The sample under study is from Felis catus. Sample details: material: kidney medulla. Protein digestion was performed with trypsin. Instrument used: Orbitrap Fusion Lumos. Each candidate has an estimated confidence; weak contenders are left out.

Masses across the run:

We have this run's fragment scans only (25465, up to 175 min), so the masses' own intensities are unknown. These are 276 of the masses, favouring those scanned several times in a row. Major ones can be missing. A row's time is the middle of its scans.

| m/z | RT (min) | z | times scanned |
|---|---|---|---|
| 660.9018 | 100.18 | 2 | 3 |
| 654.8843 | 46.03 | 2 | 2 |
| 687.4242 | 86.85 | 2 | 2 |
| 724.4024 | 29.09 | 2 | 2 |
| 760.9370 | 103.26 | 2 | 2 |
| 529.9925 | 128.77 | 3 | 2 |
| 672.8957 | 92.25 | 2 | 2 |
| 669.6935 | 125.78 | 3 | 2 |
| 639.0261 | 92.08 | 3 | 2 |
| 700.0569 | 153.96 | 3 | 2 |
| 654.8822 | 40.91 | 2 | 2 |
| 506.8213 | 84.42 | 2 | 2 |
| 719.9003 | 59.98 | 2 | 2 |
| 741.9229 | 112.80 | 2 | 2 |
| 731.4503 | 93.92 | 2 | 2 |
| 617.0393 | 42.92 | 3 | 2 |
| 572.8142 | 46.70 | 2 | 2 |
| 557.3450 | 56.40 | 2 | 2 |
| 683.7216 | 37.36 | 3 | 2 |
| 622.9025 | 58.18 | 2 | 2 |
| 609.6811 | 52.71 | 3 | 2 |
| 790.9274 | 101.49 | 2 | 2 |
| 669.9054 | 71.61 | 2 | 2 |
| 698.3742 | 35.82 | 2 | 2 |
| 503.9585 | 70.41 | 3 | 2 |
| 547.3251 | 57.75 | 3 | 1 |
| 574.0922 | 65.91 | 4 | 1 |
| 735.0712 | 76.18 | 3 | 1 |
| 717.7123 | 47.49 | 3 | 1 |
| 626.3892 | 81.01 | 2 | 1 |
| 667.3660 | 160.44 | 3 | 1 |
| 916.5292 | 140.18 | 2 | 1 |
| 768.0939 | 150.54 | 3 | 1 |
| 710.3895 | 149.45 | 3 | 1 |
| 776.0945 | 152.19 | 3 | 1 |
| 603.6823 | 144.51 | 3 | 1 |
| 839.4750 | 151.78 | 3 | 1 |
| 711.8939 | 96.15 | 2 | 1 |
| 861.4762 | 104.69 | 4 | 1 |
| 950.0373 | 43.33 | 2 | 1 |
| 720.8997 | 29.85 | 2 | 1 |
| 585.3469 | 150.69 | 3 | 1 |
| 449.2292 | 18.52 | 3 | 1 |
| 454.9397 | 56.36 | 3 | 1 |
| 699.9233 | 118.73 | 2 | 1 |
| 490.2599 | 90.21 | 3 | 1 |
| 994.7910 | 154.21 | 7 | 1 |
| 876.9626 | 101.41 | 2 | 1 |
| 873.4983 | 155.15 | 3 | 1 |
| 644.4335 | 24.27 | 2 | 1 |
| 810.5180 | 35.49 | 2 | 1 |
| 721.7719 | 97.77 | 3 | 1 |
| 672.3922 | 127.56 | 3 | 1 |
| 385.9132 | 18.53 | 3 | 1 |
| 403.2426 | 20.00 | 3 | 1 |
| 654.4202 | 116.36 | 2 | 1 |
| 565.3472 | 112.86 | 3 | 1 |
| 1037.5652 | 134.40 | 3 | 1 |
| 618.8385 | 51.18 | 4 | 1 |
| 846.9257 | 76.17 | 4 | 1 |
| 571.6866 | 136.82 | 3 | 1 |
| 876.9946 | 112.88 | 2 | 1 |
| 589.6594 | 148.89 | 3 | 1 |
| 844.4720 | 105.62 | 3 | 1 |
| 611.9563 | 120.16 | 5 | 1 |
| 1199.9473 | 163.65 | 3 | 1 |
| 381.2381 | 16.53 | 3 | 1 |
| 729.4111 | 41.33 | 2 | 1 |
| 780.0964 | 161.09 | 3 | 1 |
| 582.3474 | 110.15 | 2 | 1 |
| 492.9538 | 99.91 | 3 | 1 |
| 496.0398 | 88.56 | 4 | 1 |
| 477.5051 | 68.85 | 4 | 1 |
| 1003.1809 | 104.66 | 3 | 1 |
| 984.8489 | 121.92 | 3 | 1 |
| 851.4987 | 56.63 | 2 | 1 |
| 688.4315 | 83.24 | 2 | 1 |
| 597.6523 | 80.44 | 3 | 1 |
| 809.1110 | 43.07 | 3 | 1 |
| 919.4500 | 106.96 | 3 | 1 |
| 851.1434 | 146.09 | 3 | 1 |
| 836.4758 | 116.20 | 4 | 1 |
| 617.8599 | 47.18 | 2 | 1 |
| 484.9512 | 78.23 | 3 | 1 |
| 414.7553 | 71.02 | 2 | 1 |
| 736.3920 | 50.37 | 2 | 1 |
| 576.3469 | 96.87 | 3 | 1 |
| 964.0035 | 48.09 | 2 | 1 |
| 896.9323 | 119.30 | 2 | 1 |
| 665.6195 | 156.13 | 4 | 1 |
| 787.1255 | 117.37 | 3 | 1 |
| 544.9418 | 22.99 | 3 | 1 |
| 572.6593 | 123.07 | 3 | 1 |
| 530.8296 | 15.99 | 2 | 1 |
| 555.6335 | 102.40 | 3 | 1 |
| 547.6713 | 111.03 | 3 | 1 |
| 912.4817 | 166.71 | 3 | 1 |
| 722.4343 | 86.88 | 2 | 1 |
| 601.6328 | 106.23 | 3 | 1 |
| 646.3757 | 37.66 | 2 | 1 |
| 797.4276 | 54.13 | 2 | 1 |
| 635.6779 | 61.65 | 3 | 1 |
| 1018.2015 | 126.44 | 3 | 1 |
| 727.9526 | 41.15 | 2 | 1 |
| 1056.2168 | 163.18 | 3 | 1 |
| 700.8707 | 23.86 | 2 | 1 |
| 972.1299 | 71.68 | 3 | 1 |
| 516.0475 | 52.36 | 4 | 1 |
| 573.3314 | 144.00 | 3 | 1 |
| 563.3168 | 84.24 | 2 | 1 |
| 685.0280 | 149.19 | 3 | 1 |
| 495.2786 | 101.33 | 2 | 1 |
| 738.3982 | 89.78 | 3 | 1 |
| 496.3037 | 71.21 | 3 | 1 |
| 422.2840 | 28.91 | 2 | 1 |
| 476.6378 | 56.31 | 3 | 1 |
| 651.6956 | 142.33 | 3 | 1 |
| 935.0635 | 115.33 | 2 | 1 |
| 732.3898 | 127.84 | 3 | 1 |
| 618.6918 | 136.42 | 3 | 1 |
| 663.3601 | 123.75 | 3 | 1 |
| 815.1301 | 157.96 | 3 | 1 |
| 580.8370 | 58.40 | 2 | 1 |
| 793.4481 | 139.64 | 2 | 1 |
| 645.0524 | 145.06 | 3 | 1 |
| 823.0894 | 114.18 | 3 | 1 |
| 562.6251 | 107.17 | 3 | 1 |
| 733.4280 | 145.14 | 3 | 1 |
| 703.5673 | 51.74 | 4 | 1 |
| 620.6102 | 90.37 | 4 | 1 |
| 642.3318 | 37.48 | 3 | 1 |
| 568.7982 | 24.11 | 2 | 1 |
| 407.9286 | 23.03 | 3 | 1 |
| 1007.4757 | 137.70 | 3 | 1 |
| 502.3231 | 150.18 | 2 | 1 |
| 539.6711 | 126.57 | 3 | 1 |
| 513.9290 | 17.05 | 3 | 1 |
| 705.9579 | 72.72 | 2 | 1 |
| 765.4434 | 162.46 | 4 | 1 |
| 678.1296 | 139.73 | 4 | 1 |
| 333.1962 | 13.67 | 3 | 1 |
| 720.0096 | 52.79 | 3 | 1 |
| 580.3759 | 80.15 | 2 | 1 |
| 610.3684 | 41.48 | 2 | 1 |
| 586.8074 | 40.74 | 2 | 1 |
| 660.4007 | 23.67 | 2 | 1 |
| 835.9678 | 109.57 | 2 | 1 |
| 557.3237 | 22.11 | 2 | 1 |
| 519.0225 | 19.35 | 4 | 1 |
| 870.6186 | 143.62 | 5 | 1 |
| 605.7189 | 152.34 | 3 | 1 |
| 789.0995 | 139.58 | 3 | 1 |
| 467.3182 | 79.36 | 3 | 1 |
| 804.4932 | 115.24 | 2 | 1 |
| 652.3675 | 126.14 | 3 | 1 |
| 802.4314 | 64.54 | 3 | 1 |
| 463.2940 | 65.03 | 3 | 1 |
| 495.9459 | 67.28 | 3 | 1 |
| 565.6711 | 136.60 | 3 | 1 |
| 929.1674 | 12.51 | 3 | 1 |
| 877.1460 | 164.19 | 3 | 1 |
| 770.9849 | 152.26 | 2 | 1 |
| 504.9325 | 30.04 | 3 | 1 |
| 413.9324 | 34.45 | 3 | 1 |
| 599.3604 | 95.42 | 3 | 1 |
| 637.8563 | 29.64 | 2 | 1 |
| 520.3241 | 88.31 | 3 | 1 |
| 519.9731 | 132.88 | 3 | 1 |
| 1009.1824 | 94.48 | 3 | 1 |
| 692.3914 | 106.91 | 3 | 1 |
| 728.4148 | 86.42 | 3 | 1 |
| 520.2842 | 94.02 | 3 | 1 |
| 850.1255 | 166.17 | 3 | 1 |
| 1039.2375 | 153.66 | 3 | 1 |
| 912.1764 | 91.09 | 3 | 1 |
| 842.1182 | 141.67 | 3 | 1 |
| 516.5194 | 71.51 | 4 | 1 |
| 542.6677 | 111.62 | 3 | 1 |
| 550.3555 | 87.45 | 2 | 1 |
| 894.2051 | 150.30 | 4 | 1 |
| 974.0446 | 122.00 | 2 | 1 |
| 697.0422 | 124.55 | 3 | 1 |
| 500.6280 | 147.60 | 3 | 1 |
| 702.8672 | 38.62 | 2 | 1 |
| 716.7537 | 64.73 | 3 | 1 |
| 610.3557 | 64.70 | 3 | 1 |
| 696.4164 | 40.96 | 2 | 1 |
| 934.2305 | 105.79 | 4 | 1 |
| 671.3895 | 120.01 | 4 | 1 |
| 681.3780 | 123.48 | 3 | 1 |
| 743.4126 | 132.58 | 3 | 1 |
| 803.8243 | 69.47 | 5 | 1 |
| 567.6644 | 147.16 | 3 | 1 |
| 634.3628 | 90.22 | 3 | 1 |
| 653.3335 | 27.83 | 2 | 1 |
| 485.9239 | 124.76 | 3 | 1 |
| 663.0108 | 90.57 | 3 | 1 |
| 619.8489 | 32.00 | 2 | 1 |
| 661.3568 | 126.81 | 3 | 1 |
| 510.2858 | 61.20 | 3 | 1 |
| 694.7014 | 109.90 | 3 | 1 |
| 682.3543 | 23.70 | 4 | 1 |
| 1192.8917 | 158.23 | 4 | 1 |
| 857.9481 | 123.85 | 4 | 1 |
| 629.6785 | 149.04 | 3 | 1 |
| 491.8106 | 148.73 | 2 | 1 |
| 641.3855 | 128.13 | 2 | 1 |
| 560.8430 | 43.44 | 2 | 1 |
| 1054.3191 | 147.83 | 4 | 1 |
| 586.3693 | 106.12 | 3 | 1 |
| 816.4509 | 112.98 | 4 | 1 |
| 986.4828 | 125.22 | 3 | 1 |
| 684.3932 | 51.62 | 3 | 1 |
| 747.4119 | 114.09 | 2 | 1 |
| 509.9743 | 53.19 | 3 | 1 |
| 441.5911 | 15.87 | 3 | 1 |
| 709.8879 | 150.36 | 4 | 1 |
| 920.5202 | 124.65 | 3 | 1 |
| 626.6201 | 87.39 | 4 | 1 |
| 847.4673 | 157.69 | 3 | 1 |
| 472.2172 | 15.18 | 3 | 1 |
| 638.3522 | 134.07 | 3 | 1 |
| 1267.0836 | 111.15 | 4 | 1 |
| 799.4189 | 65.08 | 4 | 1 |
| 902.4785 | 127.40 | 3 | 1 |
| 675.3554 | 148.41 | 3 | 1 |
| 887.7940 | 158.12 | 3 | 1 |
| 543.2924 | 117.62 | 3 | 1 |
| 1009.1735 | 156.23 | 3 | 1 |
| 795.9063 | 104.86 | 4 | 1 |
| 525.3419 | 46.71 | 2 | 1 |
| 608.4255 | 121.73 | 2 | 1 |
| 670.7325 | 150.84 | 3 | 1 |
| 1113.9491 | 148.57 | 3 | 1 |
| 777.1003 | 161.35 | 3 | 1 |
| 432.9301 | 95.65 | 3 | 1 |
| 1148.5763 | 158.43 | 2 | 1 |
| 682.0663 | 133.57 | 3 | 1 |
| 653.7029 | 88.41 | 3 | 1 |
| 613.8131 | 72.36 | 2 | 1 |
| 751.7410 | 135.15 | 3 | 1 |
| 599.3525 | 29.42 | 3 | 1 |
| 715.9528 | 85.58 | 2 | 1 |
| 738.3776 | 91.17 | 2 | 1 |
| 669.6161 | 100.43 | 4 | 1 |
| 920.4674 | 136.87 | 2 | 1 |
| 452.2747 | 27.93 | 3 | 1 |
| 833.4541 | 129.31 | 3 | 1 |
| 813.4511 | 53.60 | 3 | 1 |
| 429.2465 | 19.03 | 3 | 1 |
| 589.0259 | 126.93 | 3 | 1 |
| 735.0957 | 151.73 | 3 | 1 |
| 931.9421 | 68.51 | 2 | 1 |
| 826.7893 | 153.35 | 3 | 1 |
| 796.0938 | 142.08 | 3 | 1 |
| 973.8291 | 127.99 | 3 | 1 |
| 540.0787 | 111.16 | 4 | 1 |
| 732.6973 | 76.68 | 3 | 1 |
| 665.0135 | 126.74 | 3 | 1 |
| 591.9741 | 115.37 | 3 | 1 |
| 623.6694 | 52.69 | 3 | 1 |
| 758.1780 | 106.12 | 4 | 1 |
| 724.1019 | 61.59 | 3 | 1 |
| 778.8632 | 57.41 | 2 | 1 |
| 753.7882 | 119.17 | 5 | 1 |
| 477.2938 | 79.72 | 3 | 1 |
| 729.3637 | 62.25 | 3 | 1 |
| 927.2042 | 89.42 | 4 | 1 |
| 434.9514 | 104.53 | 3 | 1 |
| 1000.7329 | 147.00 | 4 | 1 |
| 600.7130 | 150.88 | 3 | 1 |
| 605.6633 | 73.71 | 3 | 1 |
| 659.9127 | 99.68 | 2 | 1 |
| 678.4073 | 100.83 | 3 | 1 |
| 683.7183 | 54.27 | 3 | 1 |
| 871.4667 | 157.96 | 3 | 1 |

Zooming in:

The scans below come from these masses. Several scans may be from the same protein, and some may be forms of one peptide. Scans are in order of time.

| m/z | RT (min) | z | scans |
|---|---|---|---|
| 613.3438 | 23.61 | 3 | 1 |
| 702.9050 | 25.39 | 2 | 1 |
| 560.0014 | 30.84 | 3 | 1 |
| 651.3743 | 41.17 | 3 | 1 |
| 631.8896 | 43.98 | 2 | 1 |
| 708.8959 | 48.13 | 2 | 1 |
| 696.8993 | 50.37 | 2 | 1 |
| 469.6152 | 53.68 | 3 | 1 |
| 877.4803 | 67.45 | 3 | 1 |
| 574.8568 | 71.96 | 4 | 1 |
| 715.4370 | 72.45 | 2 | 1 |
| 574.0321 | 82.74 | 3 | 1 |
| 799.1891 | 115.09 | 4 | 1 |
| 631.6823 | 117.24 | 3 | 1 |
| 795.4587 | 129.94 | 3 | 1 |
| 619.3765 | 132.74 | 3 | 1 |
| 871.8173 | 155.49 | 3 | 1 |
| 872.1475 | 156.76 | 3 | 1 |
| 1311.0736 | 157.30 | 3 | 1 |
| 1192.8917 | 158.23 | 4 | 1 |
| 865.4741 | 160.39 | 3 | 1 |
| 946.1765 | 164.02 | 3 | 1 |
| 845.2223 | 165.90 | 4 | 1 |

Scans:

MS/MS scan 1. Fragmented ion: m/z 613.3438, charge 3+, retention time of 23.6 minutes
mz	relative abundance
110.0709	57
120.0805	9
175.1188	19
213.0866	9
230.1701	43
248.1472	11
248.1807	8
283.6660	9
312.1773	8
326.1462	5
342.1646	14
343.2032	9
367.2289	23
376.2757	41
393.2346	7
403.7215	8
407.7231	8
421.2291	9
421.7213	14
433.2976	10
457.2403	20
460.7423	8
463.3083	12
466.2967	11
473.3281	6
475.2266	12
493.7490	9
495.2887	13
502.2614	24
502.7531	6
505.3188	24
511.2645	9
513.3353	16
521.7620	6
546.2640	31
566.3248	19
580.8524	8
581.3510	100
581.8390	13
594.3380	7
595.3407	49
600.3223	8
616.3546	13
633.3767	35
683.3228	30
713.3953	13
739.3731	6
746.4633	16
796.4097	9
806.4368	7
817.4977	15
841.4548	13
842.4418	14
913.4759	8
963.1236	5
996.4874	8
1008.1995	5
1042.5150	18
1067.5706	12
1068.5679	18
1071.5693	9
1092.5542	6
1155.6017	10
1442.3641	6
Peak identities: 376.2757 y1 +K(tmt) | 505.3188 y2 +E | 633.3767 y3 +Q | 746.4633 y4 +I | 817.4977 y5 +A | 367.2289 b1 +(tmt)-H | 466.2967 b2 +V | 595.3407 b3 +E | 806.4368 b5 +PN | 403.7215 b5^2+ | 460.7423 b6^2+ +N | 511.2645 b7^2+ +T | 1092.5542 b8 +A | 616.3546 y3-NH3 | 502.2614 b7-H2O^2+ | 502.7531 b7-NH3^2+ | 326.1462 int. PNN | 110.0709 immonium H | 230.1701 tag ion
Shortlist:
- (tmt)-HVEPNNTAIQEK(tmt) [0.99]
Apparently also in the isolation window: (tmt)-HQAFEAELHANADR (3+), giving 175.1188 y1 | 475.2266 y4 | 495.2887 b2 | 546.2640 y5 | 566.3248 b3 | 683.3228 y6 | 713.3953 b4 | 796.4097 y7 | 913.4759 b6 | 996.4874 y9 | 1042.5150 b7 | 1155.6017 b8

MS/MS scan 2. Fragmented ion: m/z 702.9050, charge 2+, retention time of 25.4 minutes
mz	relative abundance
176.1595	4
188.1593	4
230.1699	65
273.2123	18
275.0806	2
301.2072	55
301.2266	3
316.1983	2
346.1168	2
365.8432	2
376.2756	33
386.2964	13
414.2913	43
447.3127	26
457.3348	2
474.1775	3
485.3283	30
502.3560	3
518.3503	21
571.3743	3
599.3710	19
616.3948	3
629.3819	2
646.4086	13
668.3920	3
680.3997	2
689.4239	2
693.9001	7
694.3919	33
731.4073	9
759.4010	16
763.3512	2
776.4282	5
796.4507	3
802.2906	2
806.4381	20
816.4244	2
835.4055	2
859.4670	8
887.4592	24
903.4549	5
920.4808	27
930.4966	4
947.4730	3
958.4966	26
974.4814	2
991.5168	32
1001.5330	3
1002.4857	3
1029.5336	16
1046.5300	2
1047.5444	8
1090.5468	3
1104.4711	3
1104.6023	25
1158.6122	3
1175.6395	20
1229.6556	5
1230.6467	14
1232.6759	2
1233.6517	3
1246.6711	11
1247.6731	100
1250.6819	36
Peak identities: 376.2756 y1 +K(tmt) | 447.3127 y2 +A | 518.3503 y3 +A | 646.4086 y4 +Q | 806.4381 y5 +C(cam) | 920.4808 y6 +N | 991.5168 y7 +A | 1104.6023 y8 +L | 301.2072 b1 +(tmt)-A | 414.2913 b2 +L | 485.3283 b3 +A | 599.3710 b4 +N | 759.4010 b5 +C(cam) | 887.4592 b6 +Q | 958.4966 b7 +A | 1029.5336 b8 +A | 629.3819 y4-NH3 | 903.4549 y6-NH3 | 273.2123 a1 | 386.2964 a2 | 457.3348 a3 | 571.3743 a4 | 731.4073 a5 | 859.4670 a6 | 930.4966 a7 | 1001.5330 a8 | 693.9001 precursor-H2O^2+ | 694.3919 precursor-NH3^2+ | 275.0806 int. NC(cam) | 346.1168 int. ANC(cam) | 474.1775 int. ANC(cam)Q | 230.1699 tag ion
Shortlist:
- (tmt)-ALANC(cam)QAAK(tmt) [0.99]

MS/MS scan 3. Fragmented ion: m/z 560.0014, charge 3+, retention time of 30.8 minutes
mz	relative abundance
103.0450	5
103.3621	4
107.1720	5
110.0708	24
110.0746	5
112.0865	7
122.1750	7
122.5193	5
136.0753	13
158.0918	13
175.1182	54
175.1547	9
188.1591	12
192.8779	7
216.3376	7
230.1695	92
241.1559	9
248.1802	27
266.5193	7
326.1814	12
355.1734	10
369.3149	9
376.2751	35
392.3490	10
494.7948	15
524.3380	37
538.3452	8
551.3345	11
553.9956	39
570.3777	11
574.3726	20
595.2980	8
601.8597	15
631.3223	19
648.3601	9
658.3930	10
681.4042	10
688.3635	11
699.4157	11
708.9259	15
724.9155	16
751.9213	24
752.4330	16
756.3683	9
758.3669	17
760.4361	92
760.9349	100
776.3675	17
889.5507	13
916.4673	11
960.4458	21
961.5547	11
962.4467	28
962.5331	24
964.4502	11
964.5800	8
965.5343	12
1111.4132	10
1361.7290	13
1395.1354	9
Peak identities: 175.1182 y1 +R | 524.3380 y7^2+ | 681.4042 y10^2+ +QAD | 631.3223 b4 | 494.7948 b5^2+ +K(tmt) | 551.3345 b6^2+ +L | 601.8597 b7^2+ +T | 658.3930 b8^2+ +L | 708.9259 b9^2+ +T | 752.4330 b10^2+ +S | 158.0918 y1-NH3 | 553.9956 precursor-H2O^3+ | 112.0865 immonium R-NH3 | 230.1695 tag ion
Shortlist:
- (tmt)-SQADK(tmt)LTLTSR [0.99]

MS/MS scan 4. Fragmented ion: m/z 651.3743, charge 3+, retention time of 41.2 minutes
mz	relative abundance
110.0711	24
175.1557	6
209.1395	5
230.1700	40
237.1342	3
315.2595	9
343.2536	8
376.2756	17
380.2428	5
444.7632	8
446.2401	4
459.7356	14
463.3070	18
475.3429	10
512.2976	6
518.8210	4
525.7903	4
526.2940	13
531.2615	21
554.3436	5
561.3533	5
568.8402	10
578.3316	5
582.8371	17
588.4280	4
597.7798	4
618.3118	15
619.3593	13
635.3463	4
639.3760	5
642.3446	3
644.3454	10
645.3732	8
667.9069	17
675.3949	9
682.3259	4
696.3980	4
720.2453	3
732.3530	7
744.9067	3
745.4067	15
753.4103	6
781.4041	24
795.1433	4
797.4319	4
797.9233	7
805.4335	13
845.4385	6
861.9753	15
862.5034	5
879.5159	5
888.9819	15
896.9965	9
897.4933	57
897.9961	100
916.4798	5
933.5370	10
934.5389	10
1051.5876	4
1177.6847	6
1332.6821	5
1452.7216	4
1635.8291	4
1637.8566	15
Peak identities: 376.2756 y1 +K(tmt) | 463.3070 y2 +S | 578.3316 y3 +N(deam) | 518.8210 y5^2+ +TK(tmt) | 554.3436 y6^2+ +A | 667.9069 y8^2+ +NL | 805.4335 y10^2+ +C(cam)D | 343.2536 b1 +(tmt)-I | 618.3118 b3 +C(cam)D | 732.3530 b4 +N | 845.4385 b5 +L | 916.4798 b6 +A | 745.4067 b9^2+ +TK(tmt)N(deam) | 315.2595 a1 | 645.3732 precursor-H2O^3+ | 230.1700 tag ion
Shortlist:
- (tmt)-IC(cam)DNLATK(tmt)N(deam)SK(tmt) [0.99]

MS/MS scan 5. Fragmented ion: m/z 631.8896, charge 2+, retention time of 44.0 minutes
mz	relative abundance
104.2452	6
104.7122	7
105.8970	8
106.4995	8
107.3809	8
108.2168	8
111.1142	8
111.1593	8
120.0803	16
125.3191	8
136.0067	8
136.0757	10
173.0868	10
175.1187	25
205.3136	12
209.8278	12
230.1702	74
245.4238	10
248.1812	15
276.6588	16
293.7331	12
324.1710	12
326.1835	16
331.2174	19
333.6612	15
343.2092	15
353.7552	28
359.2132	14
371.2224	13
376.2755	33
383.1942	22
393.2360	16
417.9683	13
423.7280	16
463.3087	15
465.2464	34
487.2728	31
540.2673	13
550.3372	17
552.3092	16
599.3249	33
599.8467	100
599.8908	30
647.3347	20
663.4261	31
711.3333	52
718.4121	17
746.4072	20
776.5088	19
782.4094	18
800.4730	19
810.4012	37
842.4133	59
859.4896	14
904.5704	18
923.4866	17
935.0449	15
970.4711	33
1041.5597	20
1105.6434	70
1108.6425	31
Peak identities: 376.2755 y1 +K(tmt) | 463.3087 y2 +S | 550.3372 y3 +S | 663.4261 y4 +L | 776.5088 y5 +L | 904.5704 y6 +Q | 359.2132 b1 +(tmt)-E | 487.2728 b2 +Q | 800.4730 b5 +LLS | 331.2174 a1 | 230.1702 tag ion
Shortlist:
- (tmt)-EQLLSSK(tmt) [0.98]

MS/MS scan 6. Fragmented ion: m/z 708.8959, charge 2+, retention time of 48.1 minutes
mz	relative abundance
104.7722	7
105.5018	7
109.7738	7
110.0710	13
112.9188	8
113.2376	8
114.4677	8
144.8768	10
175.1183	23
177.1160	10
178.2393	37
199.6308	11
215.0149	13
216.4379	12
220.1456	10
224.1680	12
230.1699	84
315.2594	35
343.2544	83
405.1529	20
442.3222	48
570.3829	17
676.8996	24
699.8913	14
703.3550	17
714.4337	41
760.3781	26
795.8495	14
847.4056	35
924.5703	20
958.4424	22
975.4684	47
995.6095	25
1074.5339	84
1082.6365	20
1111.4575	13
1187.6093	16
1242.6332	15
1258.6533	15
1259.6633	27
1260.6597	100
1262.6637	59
Peak identities: 175.1183 y1 +R | 703.3550 y6 | 760.3781 y7 +G | 847.4056 y8 +S | 975.4684 y9 +Q | 1074.5339 y10 +V | 343.2544 b1 +(tmt)-L | 442.3222 b2 +V | 570.3829 b3 +Q | 714.4337 b5 +SG | 924.5703 b7 +PL | 995.6095 b8 +A | 1082.6365 b9 +S | 405.1529 y3-NH3 | 958.4424 y9-NH3 | 315.2594 a1 | 699.8913 precursor-H2O^2+ | 230.1699 tag ion
Shortlist:
- (tmt)-LVQSGPLASC(cam)R [0.99]

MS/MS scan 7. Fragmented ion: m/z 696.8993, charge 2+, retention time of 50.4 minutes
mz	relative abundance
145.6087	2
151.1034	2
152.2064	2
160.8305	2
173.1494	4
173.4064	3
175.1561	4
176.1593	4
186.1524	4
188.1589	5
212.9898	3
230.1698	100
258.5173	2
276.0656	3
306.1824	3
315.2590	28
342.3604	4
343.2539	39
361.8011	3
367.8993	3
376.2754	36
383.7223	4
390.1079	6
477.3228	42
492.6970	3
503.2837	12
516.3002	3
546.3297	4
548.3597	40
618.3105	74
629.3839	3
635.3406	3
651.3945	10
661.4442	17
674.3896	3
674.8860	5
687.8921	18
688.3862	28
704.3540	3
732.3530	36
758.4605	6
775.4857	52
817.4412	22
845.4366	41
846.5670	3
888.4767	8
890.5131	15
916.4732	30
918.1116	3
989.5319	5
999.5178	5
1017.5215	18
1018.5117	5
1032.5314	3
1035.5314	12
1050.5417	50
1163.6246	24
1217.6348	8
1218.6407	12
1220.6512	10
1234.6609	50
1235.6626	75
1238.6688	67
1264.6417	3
Against scan 4, this peptide measures about 559.32 Da lighter. Shared peaks include that scan's b1, b3, b4, b5, b6 and y1.
Peak identities: 376.2754 y1 +K(tmt) | 477.3228 y2 +T | 548.3597 y3 +A | 661.4442 y4 +L | 775.4857 y5 +N | 890.5131 y6 +D | 1050.5417 y7 +C(cam) | 343.2539 b1 +(tmt)-I | 503.2837 b2 +C(cam) | 618.3105 b3 +D | 732.3530 b4 +N | 845.4366 b5 +L | 916.4732 b6 +A | 1017.5215 b7 +T | 758.4605 y5-NH3 | 1032.5314 y7-H2O | 999.5178 b7-H2O | 315.2590 a1 | 704.3540 a4 | 817.4412 a5 | 888.4767 a6 | 989.5319 a7 | 687.8921 precursor-H2O^2+ | 688.3862 precursor-NH3^2+ | 276.0656 int. C(cam)D | 390.1079 int. C(cam)DN | 230.1698 tag ion
Shortlist:
- (tmt)-IC(cam)DNLATK(tmt) [0.99]

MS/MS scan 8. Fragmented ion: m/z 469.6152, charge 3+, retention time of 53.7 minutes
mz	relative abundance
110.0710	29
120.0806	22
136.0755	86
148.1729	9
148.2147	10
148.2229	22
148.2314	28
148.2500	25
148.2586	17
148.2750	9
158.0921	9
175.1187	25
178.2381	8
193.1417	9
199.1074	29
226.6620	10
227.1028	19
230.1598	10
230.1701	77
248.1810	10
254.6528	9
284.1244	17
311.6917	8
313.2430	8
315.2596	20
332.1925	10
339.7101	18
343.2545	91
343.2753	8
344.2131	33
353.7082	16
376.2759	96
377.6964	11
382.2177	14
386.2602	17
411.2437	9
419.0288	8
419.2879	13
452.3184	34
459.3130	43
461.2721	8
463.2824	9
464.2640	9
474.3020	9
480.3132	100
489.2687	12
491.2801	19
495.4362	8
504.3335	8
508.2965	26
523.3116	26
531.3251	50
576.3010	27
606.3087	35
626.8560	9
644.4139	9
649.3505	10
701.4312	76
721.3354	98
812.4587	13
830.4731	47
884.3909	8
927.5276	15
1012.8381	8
Peak identities: 175.1187 y1 +R | 474.3020 y4 +LSV | 531.3251 y5 +G | 644.4139 y6 +L | 701.4312 y7 +G | 830.4731 y8 +E | 927.5276 y9 +P | 464.2640 y9^2+ | 343.2545 b1 +(tmt)-L | 480.3132 b2 +H | 353.7082 b4^2+ +PE | 382.2177 b5^2+ +G | 158.0921 y1-NH3 | 812.4587 y8-H2O | 315.2596 a1 | 452.3184 a2 | 284.1244 int. PEG | 110.0710 immonium H | 230.1701 tag ion
Shortlist:
- (tmt)-LHPEGLGLSVR [0.99]

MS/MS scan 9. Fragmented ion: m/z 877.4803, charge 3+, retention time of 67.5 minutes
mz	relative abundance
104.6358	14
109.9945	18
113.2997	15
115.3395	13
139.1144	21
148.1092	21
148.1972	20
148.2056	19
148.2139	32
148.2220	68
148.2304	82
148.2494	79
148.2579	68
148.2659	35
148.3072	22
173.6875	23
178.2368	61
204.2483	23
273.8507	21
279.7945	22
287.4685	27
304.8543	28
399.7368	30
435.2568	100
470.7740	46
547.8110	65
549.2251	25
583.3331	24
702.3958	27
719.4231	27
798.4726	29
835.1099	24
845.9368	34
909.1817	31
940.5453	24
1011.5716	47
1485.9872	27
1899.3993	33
Peak identities: 719.4231 y5 | 845.9368 y16^2+ | 798.4726 b5 | 940.5453 b7 +AA | 1011.5716 b8 +A | 702.3958 y5-NH3
Shortlist:
- (tmt)-LAQQQAAATAAATAATNQQGSAK(tmt) [0.60]
- another sequence or form [0.40]

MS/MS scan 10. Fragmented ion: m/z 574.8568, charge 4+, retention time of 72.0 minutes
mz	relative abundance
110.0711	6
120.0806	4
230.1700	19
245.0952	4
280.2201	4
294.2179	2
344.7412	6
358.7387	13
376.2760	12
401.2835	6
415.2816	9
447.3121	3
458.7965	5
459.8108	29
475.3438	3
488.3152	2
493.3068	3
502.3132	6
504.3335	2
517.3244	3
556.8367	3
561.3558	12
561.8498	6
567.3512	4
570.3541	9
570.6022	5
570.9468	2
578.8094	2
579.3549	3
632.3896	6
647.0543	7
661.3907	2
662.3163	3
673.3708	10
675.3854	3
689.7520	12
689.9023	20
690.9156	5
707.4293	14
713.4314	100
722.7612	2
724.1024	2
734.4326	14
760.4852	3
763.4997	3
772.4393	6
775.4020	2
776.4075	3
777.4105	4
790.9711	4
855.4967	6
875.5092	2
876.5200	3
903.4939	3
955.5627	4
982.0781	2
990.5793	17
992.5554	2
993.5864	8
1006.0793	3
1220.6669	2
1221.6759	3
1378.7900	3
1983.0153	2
Peak identities: 376.2760 y1 +K(tmt) | 504.3335 y2 +Q | 561.3558 y3 +G | 459.8108 y4^2+ +K(tmt) | 517.3244 y5^2+ +D | 690.9156 y8^2+ +SFI | 734.4326 y9^2+ +S | 790.9711 y10^2+ +L | 855.4967 y11^2+ +E | 294.2179 b1^2+ +(tmt)-K(tmt) | 358.7387 b2^2+ +E | 415.2816 b3^2+ +L | 458.7965 b4^2+ +S | 502.3132 b5^2+ +S | 632.3896 b7^2+ +FI | 1378.7900 b8 +D | 689.9023 b8^2+ | 579.3549 b9^3+ +K(tmt) | 493.3068 b5-H2O^2+ | 570.3541 precursor-H2O^4+ | 570.6022 precursor-NH3^4+ | 120.0806 immonium F | 230.1700 tag ion
Shortlist:
- (tmt)-K(tmt)ELSSFIDK(tmt)GQK(tmt) [0.99]

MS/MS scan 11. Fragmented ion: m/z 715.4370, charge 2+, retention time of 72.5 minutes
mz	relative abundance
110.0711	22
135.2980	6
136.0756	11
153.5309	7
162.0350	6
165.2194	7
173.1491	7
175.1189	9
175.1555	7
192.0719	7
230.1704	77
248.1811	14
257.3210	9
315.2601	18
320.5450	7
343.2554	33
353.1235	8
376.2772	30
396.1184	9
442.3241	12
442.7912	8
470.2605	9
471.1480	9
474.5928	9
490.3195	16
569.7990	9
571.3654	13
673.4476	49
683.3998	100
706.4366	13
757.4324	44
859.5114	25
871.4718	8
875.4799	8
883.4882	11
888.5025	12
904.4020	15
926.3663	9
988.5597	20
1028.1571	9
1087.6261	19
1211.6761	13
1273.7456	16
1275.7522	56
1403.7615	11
Peak identities: 376.2772 y1 +K(tmt) | 673.4476 y4 +PSL | 859.5114 y6 +GE | 988.5597 y7 +E | 1087.6261 y8 +V | 343.2554 b1 +(tmt)-I | 442.3241 b2 +V | 571.3654 b3 +E | 757.4324 b5 +GE | 315.2601 a1 | 706.4366 precursor-H2O^2+ | 230.1704 tag ion
Shortlist:
- (tmt)-IVEGEPSLK(tmt) [0.99]

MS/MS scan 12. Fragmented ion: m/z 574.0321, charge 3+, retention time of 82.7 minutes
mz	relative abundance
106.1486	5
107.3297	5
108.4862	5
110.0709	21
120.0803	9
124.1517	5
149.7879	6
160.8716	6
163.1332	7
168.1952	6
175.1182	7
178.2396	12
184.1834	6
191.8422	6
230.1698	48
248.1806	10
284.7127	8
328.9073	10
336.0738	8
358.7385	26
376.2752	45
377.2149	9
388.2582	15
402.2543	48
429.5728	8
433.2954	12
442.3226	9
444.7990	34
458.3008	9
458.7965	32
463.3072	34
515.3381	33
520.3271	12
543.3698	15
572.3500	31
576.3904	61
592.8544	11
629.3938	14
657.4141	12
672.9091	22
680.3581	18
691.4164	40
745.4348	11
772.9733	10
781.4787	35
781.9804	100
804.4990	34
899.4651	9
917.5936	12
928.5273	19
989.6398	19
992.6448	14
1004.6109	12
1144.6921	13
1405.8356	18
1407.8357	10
Peak identities: 376.2752 y1 +K(tmt) | 463.3072 y2 +S | 576.3904 y3 +L | 691.4164 y4 +D | 804.4990 y5 +L | 917.5936 y6 +I | 1004.6109 y7 +S | 358.7385 b2^2+ +(tmt)-K(tmt)E | 402.2543 b3^2+ +S | 458.7965 b4^2+ +I | 515.3381 b5^2+ +L | 1144.6921 b6 +D | 629.3938 b7^2+ +L | 672.9091 b8^2+ +S | 230.1698 tag ion
Shortlist:
- (tmt)-K(tmt)ESILDLSK(tmt) [0.99]

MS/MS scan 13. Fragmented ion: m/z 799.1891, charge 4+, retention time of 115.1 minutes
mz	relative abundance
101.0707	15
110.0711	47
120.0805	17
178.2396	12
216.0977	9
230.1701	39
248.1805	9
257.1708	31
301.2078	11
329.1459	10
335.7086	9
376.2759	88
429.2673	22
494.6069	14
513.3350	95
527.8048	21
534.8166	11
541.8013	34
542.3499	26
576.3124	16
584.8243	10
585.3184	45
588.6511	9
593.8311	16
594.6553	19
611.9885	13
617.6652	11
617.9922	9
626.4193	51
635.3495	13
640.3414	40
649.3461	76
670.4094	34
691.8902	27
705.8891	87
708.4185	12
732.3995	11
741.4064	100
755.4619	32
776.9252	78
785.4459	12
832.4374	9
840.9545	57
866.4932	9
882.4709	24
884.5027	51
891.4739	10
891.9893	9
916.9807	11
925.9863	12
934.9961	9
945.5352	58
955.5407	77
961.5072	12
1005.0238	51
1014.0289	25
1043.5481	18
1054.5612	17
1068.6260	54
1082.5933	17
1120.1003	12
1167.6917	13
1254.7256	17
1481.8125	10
Peak identities: 376.2759 y1 +K(tmt) | 513.3350 y2 +H | 257.1708 y2^2+ | 626.4193 y3 +L | 755.4619 y4 +E | 884.5027 y5 +E | 955.5407 y6 +A | 1068.6260 y7 +L | 534.8166 y7^2+ | 1167.6917 y8 +V | 1254.7256 y9 +S | 301.2078 b1 +(tmt)-A | 429.2673 b2 +Q | 542.3499 b3 +I | 670.4094 b4 +Q | 945.5352 b6 +QF | 1082.5933 b7 +H | 541.8013 b7^2+ | 585.3184 b8^2+ +S | 649.3461 b9^2+ +Q | 705.8891 b10^2+ +I | 1481.8125 b11 +A | 741.4064 b11^2+ | 776.9252 b12^2+ +A | 840.9545 b13^2+ +Q | 891.4739 b14^2+ +T | 934.9961 b15^2+ +S | 1014.0289 b17^2+ +AS | 1120.1003 b19^2+ +VL | 866.4932 y5-H2O | 576.3124 b8-H2O^2+ | 640.3414 b9-H2O^2+ | 732.3995 b11-H2O^2+ | 832.4374 b13-NH3^2+ | 882.4709 b14-H2O^2+ | 925.9863 b15-H2O^2+ | 961.5072 b16-H2O^2+ | 1005.0238 b17-H2O^2+ | 1054.5612 b18-H2O^2+ | 216.0977 int. SQ | 101.0707 immonium Q | 110.0711 immonium H | 120.0805 immonium F | 230.1701 tag ion
Shortlist:
- (tmt)-AQIQQFHSQIAAQTSASVLAEELHK(tmt) [0.99]

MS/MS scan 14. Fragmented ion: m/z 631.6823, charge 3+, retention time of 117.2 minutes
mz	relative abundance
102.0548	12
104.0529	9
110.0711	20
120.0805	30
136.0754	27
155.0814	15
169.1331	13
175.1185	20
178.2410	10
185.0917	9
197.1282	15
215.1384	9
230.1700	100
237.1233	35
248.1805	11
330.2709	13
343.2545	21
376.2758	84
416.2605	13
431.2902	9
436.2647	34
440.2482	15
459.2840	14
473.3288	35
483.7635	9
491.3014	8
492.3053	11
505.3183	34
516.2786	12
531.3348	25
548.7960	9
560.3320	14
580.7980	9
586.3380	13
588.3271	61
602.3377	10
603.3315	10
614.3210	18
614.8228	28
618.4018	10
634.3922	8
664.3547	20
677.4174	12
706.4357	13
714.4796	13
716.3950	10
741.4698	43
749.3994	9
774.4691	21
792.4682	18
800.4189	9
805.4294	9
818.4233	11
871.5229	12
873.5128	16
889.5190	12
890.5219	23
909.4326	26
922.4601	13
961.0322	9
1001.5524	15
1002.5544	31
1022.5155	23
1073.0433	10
Peak identities: 376.2758 y1 +K(tmt) | 473.3288 y2 +P | 677.4174 y4 +GF | 774.4691 y5 +P | 871.5229 y6 +P | 436.2647 y6^2+ | 586.3380 b4 | 749.3994 b5 +Y | 909.4326 b6 +C(cam) | 1022.5155 b7 +L | 120.0805 immonium F | 136.0754 immonium Y | 230.1700 tag ion
Shortlist:
- (tmt)-TGPTYC(cam)LPPGFPK(tmt) [0.99]

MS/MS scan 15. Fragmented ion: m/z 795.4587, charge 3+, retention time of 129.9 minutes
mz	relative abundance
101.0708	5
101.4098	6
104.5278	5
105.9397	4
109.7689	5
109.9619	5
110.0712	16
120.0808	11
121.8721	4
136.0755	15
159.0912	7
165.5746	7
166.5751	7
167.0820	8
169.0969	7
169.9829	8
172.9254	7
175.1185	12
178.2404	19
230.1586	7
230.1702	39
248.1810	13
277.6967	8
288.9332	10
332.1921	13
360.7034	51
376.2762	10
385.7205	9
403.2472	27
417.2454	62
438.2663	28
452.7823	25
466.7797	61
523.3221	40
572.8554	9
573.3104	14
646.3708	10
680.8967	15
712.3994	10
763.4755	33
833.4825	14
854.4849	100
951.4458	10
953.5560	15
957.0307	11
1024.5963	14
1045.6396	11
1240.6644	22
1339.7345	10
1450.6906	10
Peak identities: 175.1185 y1 +R | 573.3104 y6 | 854.4849 y9 +PAL | 953.5560 y10 +V | 1024.5963 y11 +A | 1240.6644 y13 +TD | 1339.7345 y14 +V | 438.2663 b2 +(tmt)-AH | 332.1921 b4^2+ +PQ | 360.7034 b5^2+ +G | 833.4825 b6 +L | 417.2454 b6^2+ | 466.7797 b7^2+ +V | 1045.6396 b8 +L | 523.3221 b8^2+ | 572.8554 b9^2+ +V | 680.8967 b11^2+ +TD | 169.0969 int. PA | 101.0708 immonium Q | 110.0712 immonium H | 230.1702 tag ion
Shortlist:
- (tmt)-AHPQGLVLVTDAVPALGLGNGR [0.99]

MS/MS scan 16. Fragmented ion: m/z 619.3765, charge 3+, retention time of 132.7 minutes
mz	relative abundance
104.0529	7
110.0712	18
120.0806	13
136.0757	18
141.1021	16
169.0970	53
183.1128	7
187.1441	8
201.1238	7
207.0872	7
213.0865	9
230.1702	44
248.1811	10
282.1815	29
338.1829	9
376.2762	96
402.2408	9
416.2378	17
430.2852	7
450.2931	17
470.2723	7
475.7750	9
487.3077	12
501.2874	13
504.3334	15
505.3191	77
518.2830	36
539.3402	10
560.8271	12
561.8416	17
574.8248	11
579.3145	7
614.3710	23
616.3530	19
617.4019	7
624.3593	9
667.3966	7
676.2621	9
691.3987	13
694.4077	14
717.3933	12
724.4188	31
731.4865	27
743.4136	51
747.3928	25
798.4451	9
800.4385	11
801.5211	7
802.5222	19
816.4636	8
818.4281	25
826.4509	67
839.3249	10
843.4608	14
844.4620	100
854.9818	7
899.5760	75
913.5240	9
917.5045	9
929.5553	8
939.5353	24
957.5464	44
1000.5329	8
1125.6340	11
Peak identities: 376.2762 y1 +K(tmt) | 505.3191 y2 +E | 731.4865 y4 +II | 802.5222 y5 +A | 899.5760 y6 +P | 450.2931 y6^2+ | 501.2874 b3 +(tmt)-PSS | 614.3710 b4 +I | 743.4136 b5 +E | 844.4620 b6 +T | 957.5464 b7 +I | 1125.6340 b9 +PA | 487.3077 y2-H2O | 826.4509 b6-H2O | 939.5353 b7-H2O | 816.4636 a6 | 929.5553 a7 | 141.1021 int. PA-CO | 169.0970 int. PA | 183.1128 int. SI-H2O | 201.1238 int. SI | 282.1815 int. IPA | 230.1702 tag ion
Shortlist:
- (tmt)-PSSIETIPAIIEK(tmt) [0.99]

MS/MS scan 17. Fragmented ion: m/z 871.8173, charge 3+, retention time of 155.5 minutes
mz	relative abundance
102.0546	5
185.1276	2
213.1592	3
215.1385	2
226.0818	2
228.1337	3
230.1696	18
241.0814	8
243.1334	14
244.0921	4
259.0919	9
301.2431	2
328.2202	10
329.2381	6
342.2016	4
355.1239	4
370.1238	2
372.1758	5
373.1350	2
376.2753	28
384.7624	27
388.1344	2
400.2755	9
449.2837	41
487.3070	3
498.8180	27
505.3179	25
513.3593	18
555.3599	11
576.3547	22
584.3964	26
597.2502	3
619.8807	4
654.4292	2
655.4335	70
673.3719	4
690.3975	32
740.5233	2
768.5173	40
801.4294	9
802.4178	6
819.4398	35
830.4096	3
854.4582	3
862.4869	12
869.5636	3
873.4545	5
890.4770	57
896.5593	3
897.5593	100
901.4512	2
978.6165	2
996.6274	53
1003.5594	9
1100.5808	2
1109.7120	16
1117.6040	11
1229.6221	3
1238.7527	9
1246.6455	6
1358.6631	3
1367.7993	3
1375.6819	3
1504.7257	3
Peak identities: 376.2753 y1 +K(tmt) | 505.3179 y2 +E | 576.3547 y3 +A | 690.3975 y4 +N | 819.4398 y5 +E | 890.4770 y6 +A | 1003.5594 y7 +L | 1117.6040 y8 +N | 1246.6455 y9 +E | 1375.6819 y10 +E | 1504.7257 y11 +E | 329.2381 b1 +(tmt)-V | 400.2755 b2 +A | 513.3593 b3 +I | 584.3964 b4 +A | 655.4335 b5 +A | 768.5173 b6 +L | 897.5593 b7 +E | 996.6274 b8 +V | 1109.7120 b9 +L | 1238.7527 b10 +E | 1367.7993 b11 +E | 487.3070 y2-H2O | 673.3719 y4-NH3 | 801.4294 y5-H2O | 802.4178 y5-NH3 | 873.4545 y6-NH3 | 1100.5808 y8-NH3 | 1229.6221 y9-NH3 | 1358.6631 y10-NH3 | 978.6165 b8-H2O | 301.2431 a1 | 740.5233 a6 | 869.5636 a7 | 185.1276 int. AI | 213.1592 int. VL | 215.1385 int. LE-CO | 226.0818 int. EN-H2O | 228.1337 int. NL | 241.0814 int. EE-H2O | 243.1334 int. LE | 244.0921 int. EN | 259.0919 int. EE | 342.2016 int. LEV | 355.1239 int. EEN-H2O | 370.1238 int. EEE-H2O | 372.1758 int. LEE | 373.1350 int. EEN | 388.1344 int. EEE | 102.0546 immonium E | 230.1696 tag ion
Shortlist:
- (tmt)-VAIAALEVLEEENLAENAEK(tmt) [0.99]

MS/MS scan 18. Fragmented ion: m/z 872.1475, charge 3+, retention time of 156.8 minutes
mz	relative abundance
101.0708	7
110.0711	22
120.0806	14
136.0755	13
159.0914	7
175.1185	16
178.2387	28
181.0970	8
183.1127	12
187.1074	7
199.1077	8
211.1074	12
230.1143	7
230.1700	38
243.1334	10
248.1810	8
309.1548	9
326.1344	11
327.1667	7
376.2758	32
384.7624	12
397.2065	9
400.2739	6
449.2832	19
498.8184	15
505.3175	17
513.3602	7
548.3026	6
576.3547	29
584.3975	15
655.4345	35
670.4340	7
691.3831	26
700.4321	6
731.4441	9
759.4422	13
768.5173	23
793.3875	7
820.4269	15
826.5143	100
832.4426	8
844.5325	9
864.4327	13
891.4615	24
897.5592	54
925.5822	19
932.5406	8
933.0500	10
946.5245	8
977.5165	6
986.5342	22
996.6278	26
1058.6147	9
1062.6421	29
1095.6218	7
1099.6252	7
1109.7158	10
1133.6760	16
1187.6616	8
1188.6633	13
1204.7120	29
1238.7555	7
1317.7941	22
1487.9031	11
Against scan 17, this peptide measures about 0.99 Da heavier. The peaks in common include scan 17's b6, b7, b8, b9, b10, y1, y2 and y3. Shifted by that mass: that scan's y4 to 691.3831, y5 to 820.4269, y6 to 891.4615.
Peak identities: 376.2758 y1 +K(tmt) | 505.3175 y2 +E | 576.3547 y3 +A | 691.3831 y4 +N(deam) | 820.4269 y5 +E | 891.4615 y6 +A | 400.2739 b2 +(tmt)-VA | 513.3602 b3 +I | 584.3975 b4 +A | 655.4345 b5 +A | 768.5173 b6 +L | 897.5592 b7 +E | 996.6278 b8 +V | 1109.7158 b9 +L | 1238.7555 b10 +E | 986.5342 y7-H2O | 230.1700 tag ion
Shortlist:
- (tmt)-VAIAALEVLEEENLAEN(deam)AEK(tmt) [0.99]

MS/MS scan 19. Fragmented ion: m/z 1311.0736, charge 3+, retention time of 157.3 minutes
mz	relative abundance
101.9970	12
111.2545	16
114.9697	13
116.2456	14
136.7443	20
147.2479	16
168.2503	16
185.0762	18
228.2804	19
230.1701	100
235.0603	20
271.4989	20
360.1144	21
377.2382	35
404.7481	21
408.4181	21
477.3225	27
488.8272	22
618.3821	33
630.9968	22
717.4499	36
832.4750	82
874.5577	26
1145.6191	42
Peak identities: 477.3225 y2 +TK(tmt) | 874.5577 y6 | 377.2382 b1 +(tmt)-F | 618.3821 b3 +IQ | 717.4499 b4 +V | 832.4750 b5 +D | 230.1701 tag ion
Shortlist:
- (tmt)-FIQVDIC(cam)AEELGNNVK(tmt)PAVTLLGDINAVTK(tmt) isolated at M+2 [0.55]
- another sequence or form [0.45]

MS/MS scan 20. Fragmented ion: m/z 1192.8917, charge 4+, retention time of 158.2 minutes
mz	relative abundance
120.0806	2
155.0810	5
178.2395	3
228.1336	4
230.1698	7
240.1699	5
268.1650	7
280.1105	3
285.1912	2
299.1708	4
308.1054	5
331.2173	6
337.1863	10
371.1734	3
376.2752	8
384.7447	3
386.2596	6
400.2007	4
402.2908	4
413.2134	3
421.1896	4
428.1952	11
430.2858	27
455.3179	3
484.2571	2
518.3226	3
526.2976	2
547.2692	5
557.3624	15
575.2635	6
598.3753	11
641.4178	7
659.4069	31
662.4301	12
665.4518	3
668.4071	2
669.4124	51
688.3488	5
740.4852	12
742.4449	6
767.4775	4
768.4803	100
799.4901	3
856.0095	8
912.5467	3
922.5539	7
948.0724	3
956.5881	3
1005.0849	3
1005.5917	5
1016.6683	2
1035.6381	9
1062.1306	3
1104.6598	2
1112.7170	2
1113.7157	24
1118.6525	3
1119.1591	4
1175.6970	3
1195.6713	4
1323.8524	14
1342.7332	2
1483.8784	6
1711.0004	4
Peak identities: 376.2752 y1 +K(tmt) | 659.4069 y3 +PW | 1016.6683 y4 +K(tmt) | 1113.7157 y5 +P | 557.3624 y5^2+ | 1323.8524 y7 +PL | 662.4301 y7^2+ | 1483.8784 y8 +C(cam) | 742.4449 y8^2+ | 1711.0004 y10 +NL | 856.0095 y10^2+ | 912.5467 y11^2+ +I | 948.0724 y12^2+ +A | 1005.0849 y13^2+ +N | 1118.6525 y15^2+ +NL | 331.2173 b1 +(tmt)-T | 430.2858 b2 +V | 598.3753 b4 +PA | 669.4124 b5 +A | 768.4803 b6 +V | 922.5539 b8 +PG | 1035.6381 b9 +I | 1195.6713 b10 +C(cam) | 1342.7332 b11 +F | 402.2908 a2 | 641.4178 a5 | 740.4852 a6 | 155.0810 int. PG | 228.1336 int. LN | 268.1650 int. VPA | 280.1105 int. C(cam)F-CO | 299.1708 int. LNA | 308.1054 int. C(cam)F | 371.1734 int. LC(cam)P | 413.2134 int. NLNA | 421.1896 int. IC(cam)F | 428.1952 int. PGIC(cam) | 455.3179 int. PK(tmt) | 484.2571 int. LC(cam)PL | 575.2635 int. PGIC(cam)F | 665.4518 int. PLPK(tmt) | 688.3488 int. PGIC(cam)FL | 120.0806 immonium F | 230.1698 tag ion | 1005.5917 y13^2+ iso1 | 1119.1591 y15^2+ iso1
Shortlist:
- (tmt)-TVPAAVPGIC(cam)FLSGGMSEEDATLNLNAINLC(cam)PLPK(tmt)PWK(tmt) [0.99]

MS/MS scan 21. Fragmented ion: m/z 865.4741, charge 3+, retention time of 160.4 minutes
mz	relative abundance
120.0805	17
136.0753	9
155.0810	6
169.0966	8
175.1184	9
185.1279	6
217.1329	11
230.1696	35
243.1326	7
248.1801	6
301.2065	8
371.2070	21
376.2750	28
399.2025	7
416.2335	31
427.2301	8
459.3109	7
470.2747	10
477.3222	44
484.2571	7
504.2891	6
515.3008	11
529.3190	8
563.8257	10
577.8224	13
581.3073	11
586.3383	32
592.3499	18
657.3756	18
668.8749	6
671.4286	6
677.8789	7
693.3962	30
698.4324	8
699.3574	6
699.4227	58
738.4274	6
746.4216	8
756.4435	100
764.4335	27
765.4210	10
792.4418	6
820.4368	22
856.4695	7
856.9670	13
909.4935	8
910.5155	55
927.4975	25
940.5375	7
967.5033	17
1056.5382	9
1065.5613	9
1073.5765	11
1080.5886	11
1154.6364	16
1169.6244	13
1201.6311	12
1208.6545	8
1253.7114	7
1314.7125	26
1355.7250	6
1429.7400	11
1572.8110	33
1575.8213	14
Peak identities: 376.2750 y1 +K(tmt) | 477.3222 y2 +T | 592.3499 y3 +D | 693.3962 y4 +T | 764.4335 y5 +A | 927.4975 y6 +Y | 1056.5382 y7 +E | 1169.6244 y8 +L | 515.3008 b3 +(tmt)-DGL | 586.3383 b4 +A | 699.4227 b5 +L | 756.4435 b6 +G | 910.5155 b8 +PG | 1154.6364 b10 +PF | 1253.7114 b11 +V | 459.3109 y2-H2O | 746.4216 y5-H2O | 909.4935 y6-H2O | 738.4274 b6-H2O | 671.4286 a5 | 155.0810 int. GP | 185.1279 int. LA | 243.1326 int. LE | 399.2025 int. PGPF | 120.0805 immonium F | 136.0753 immonium Y | 230.1696 tag ion
Shortlist:
- (tmt)-DGLALGPGPFVTALEYATDTK(tmt) [0.99]

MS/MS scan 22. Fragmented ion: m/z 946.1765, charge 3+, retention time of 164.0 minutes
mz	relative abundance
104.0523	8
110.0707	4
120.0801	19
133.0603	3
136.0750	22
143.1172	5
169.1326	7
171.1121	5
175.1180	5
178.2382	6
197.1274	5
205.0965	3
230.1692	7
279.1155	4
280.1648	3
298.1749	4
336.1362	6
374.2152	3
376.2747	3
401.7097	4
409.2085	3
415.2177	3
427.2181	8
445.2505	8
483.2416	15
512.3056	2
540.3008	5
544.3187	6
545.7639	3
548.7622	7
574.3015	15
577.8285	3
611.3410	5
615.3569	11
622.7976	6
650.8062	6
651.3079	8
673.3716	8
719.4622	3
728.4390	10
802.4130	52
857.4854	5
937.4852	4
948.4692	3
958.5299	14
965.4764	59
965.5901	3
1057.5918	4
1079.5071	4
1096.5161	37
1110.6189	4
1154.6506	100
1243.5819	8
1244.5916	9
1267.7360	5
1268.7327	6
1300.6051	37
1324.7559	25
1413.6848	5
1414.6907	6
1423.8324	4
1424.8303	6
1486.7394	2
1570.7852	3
Peak identities: 175.1180 y1 +R | 374.2152 y3 +AQ | 445.2505 y4 +A | 544.3187 y5 +V | 615.3569 y6 +A | 728.4390 y7 +I | 857.4854 y8 +E | 958.5299 y9 +T | 1057.5918 y10 +V | 1154.6506 y11 +P | 577.8285 y11^2+ | 1267.7360 y12 +I | 1324.7559 y13 +G | 1423.8324 y14 +V | 574.3015 b3 +(tmt)-TQD | 673.3716 b4 +V | 802.4130 b5 +E | 965.4764 b6 +Y | 1096.5161 b7 +M | 1243.5819 b8 +F | 1300.6051 b9 +G | 1413.6848 b10 +I | 937.4852 a6 | 143.1172 int. GI-CO | 169.1326 int. PV-CO | 171.1121 int. GI | 197.1274 int. PV | 205.0965 int. FG | 279.1155 int. MF | 280.1648 int. PVT-H2O | 298.1749 int. PVT | 336.1362 int. MFG | 415.2177 int. TEIA | 427.2181 int. PVTE | 540.3008 int. PVTEI | 611.3410 int. PVTEIA | 104.0523 immonium M | 120.0801 immonium F | 136.0750 immonium Y | 230.1692 tag ion | 1244.5916 b8 iso1 | 1268.7327 y12 iso1 | 1414.6907 b10 iso1 | 1424.8303 y14 iso1
Shortlist:
- (tmt)-TQDVEYMFGIVGIPVTEIAVAAQR [0.99]

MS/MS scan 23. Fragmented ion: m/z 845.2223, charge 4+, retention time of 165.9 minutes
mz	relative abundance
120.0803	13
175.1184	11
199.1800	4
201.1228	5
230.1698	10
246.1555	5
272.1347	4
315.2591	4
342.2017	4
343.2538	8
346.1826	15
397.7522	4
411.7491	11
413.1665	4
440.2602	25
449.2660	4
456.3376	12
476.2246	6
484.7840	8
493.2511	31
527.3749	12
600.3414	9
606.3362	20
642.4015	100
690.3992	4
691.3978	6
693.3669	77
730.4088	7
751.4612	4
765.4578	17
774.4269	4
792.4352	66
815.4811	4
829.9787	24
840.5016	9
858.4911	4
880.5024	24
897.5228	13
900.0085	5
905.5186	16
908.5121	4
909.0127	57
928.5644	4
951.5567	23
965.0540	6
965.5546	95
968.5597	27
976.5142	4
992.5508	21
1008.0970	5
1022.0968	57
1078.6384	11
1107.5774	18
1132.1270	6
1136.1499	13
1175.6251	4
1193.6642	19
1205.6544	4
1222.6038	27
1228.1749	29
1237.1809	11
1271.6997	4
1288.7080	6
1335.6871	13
Peak identities: 175.1184 y1 +R | 346.1826 y3 +GN | 493.2511 y4 +F | 606.3362 y5 +L | 693.3669 y6 +S | 792.4352 y7 +V | 905.5186 y8 +L | 992.5508 y9 +S | 1107.5774 y10 +D | 1222.6038 y11 +D | 1335.6871 y12 +L | 1132.1270 y19^2+ | 1205.6544 y20^2+ +F | 343.2538 b1 +(tmt)-L | 456.3376 b2 +L | 527.3749 b3 +A | 642.4015 b4 +D | 840.5016 b6 +PT | 897.5228 b7 +G | 968.5597 b8 +A | 765.4578 b11^2+ +FGK(tmt) | 829.9787 b12^2+ +E | 880.5024 b13^2+ +T | 909.0127 b14^2+ +G | 965.5546 b15^2+ +L | 1022.0968 b16^2+ +L | 1078.6384 b17^2+ +L | 1136.1499 b18^2+ +D | 1193.6642 b19^2+ +D | 1237.1809 b20^2+ +S | 272.1347 y2-NH3 | 476.2246 y4-NH3 | 774.4269 y7-H2O | 900.0085 b14-H2O^2+ | 1228.1749 b20-H2O^2+ | 315.2591 a1 | 201.1228 int. SL | 342.2017 int. LLD | 691.3978 int. FGK(tmt)E | 120.0803 immonium F | 230.1698 tag ion
Shortlist:
- (tmt)-LLADPTGAFGK(tmt)ETGLLLDDSLVSLFGNR [0.99]

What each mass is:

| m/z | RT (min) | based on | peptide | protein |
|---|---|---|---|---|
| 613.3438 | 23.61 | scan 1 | (tmt)-HVEPNNTAIQEK(tmt) | IGFALS |
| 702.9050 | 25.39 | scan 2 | (tmt)-ALANC(cam)QAAK(tmt) | ALDOB |
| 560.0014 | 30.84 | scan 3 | (tmt)-SQADK(tmt)LTLTSR | OAT |
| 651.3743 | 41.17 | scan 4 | (tmt)-IC(cam)DNLATK(tmt)N(deam)SK(tmt) | Vitamin D-binding protein (A0ABI7XRM3) |
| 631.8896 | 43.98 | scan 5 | (tmt)-EQLLSSK(tmt) | USH1C |
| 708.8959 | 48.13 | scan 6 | (tmt)-LVQSGPLASC(cam)R | GUSB |
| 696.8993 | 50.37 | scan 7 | (tmt)-IC(cam)DNLATK(tmt) | Vitamin D-binding protein (A0ABI7XRM3) |
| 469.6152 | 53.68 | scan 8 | (tmt)-LHPEGLGLSVR | USH1C |
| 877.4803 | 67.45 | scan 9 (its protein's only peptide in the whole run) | (tmt)-LAQQQAAATAAATAATNQQGSAK(tmt) (uncertain) | TBL1XR1, if the peptide is right (rests on one peptide) |
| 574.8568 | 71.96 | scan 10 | (tmt)-K(tmt)ELSSFIDK(tmt)GQK(tmt) | Vitamin D-binding protein (A0ABI7XRM3) |
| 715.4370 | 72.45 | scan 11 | (tmt)-IVEGEPSLK(tmt) | PIGR |
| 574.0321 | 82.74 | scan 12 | (tmt)-K(tmt)ESILDLSK(tmt) | LSM7 |
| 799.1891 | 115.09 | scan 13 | (tmt)-AQIQQFHSQIAAQTSASVLAEELHK(tmt) | KTN1 |
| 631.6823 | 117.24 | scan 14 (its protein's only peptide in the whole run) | (tmt)-TGPTYC(cam)LPPGFPK(tmt) | PFAS (rests on one peptide) |
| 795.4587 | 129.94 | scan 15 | (tmt)-AHPQGLVLVTDAVPALGLGNGR | GTPBP3 |
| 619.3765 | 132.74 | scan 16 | (tmt)-PSSIETIPAIIEK(tmt) | HACL1 |
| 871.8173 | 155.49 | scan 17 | (tmt)-VAIAALEVLEEENLAENAEK(tmt) | OAT |
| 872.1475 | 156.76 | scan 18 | (tmt)-VAIAALEVLEEENLAEN(deam)AEK(tmt) | OAT |
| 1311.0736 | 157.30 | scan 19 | (tmt)-FIQVDIC(cam)AEELGNNVK(tmt)PAVTLLGDINAVTK(tmt) isolated at M+2 (uncertain) | HACL1, if the peptide is right |
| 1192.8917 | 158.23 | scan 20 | (tmt)-TVPAAVPGIC(cam)FLSGGMSEEDATLNLNAINLC(cam)PLPK(tmt)PWK(tmt) | ALDOB |
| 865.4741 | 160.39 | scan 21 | (tmt)-DGLALGPGPFVTALEYATDTK(tmt) | HDHD2 |
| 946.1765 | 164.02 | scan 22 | (tmt)-TQDVEYMFGIVGIPVTEIAVAAQR | HACL1 |
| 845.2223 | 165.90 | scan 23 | (tmt)-LLADPTGAFGK(tmt)ETGLLLDDSLVSLFGNR | Peroxiredoxin-5 (A0ABI7YRC6) |

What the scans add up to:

- Scans 2 and 20: 2 peptides of Fructose-bisphosphate aldolase (ALDOB, A0ABI7WN22). These scans cover residues 288-325 and 360-368 of its 392 residues.
- Scans 3, 17 and 18: 2 peptides of Ornithine aminotransferase (OAT, A0ABI7WPF8). These scans cover residues 103-113 and 332-351 of its 439 residues.
- Scans 4, 7 and 10: 3 peptides of Vitamin D-binding protein (GC, A0ABI7XRM3). These scans cover residues 285-295 and 394-405 of its 474 residues.
- Scans 5 and 8: 2 peptides of PDZ domain-containing protein (USH1C, A0ABI7XVH8). These scans cover residues 93-103 and 382-388 of its 608 residues.
- Scans 16 and 22: 2 peptides of 2-hydroxyacyl-CoA lyase (HACL1, A0ABI7ZXF7). These scans cover residues 29-52 and 144-156 of its 626 residues. Scan 19 may belong here too.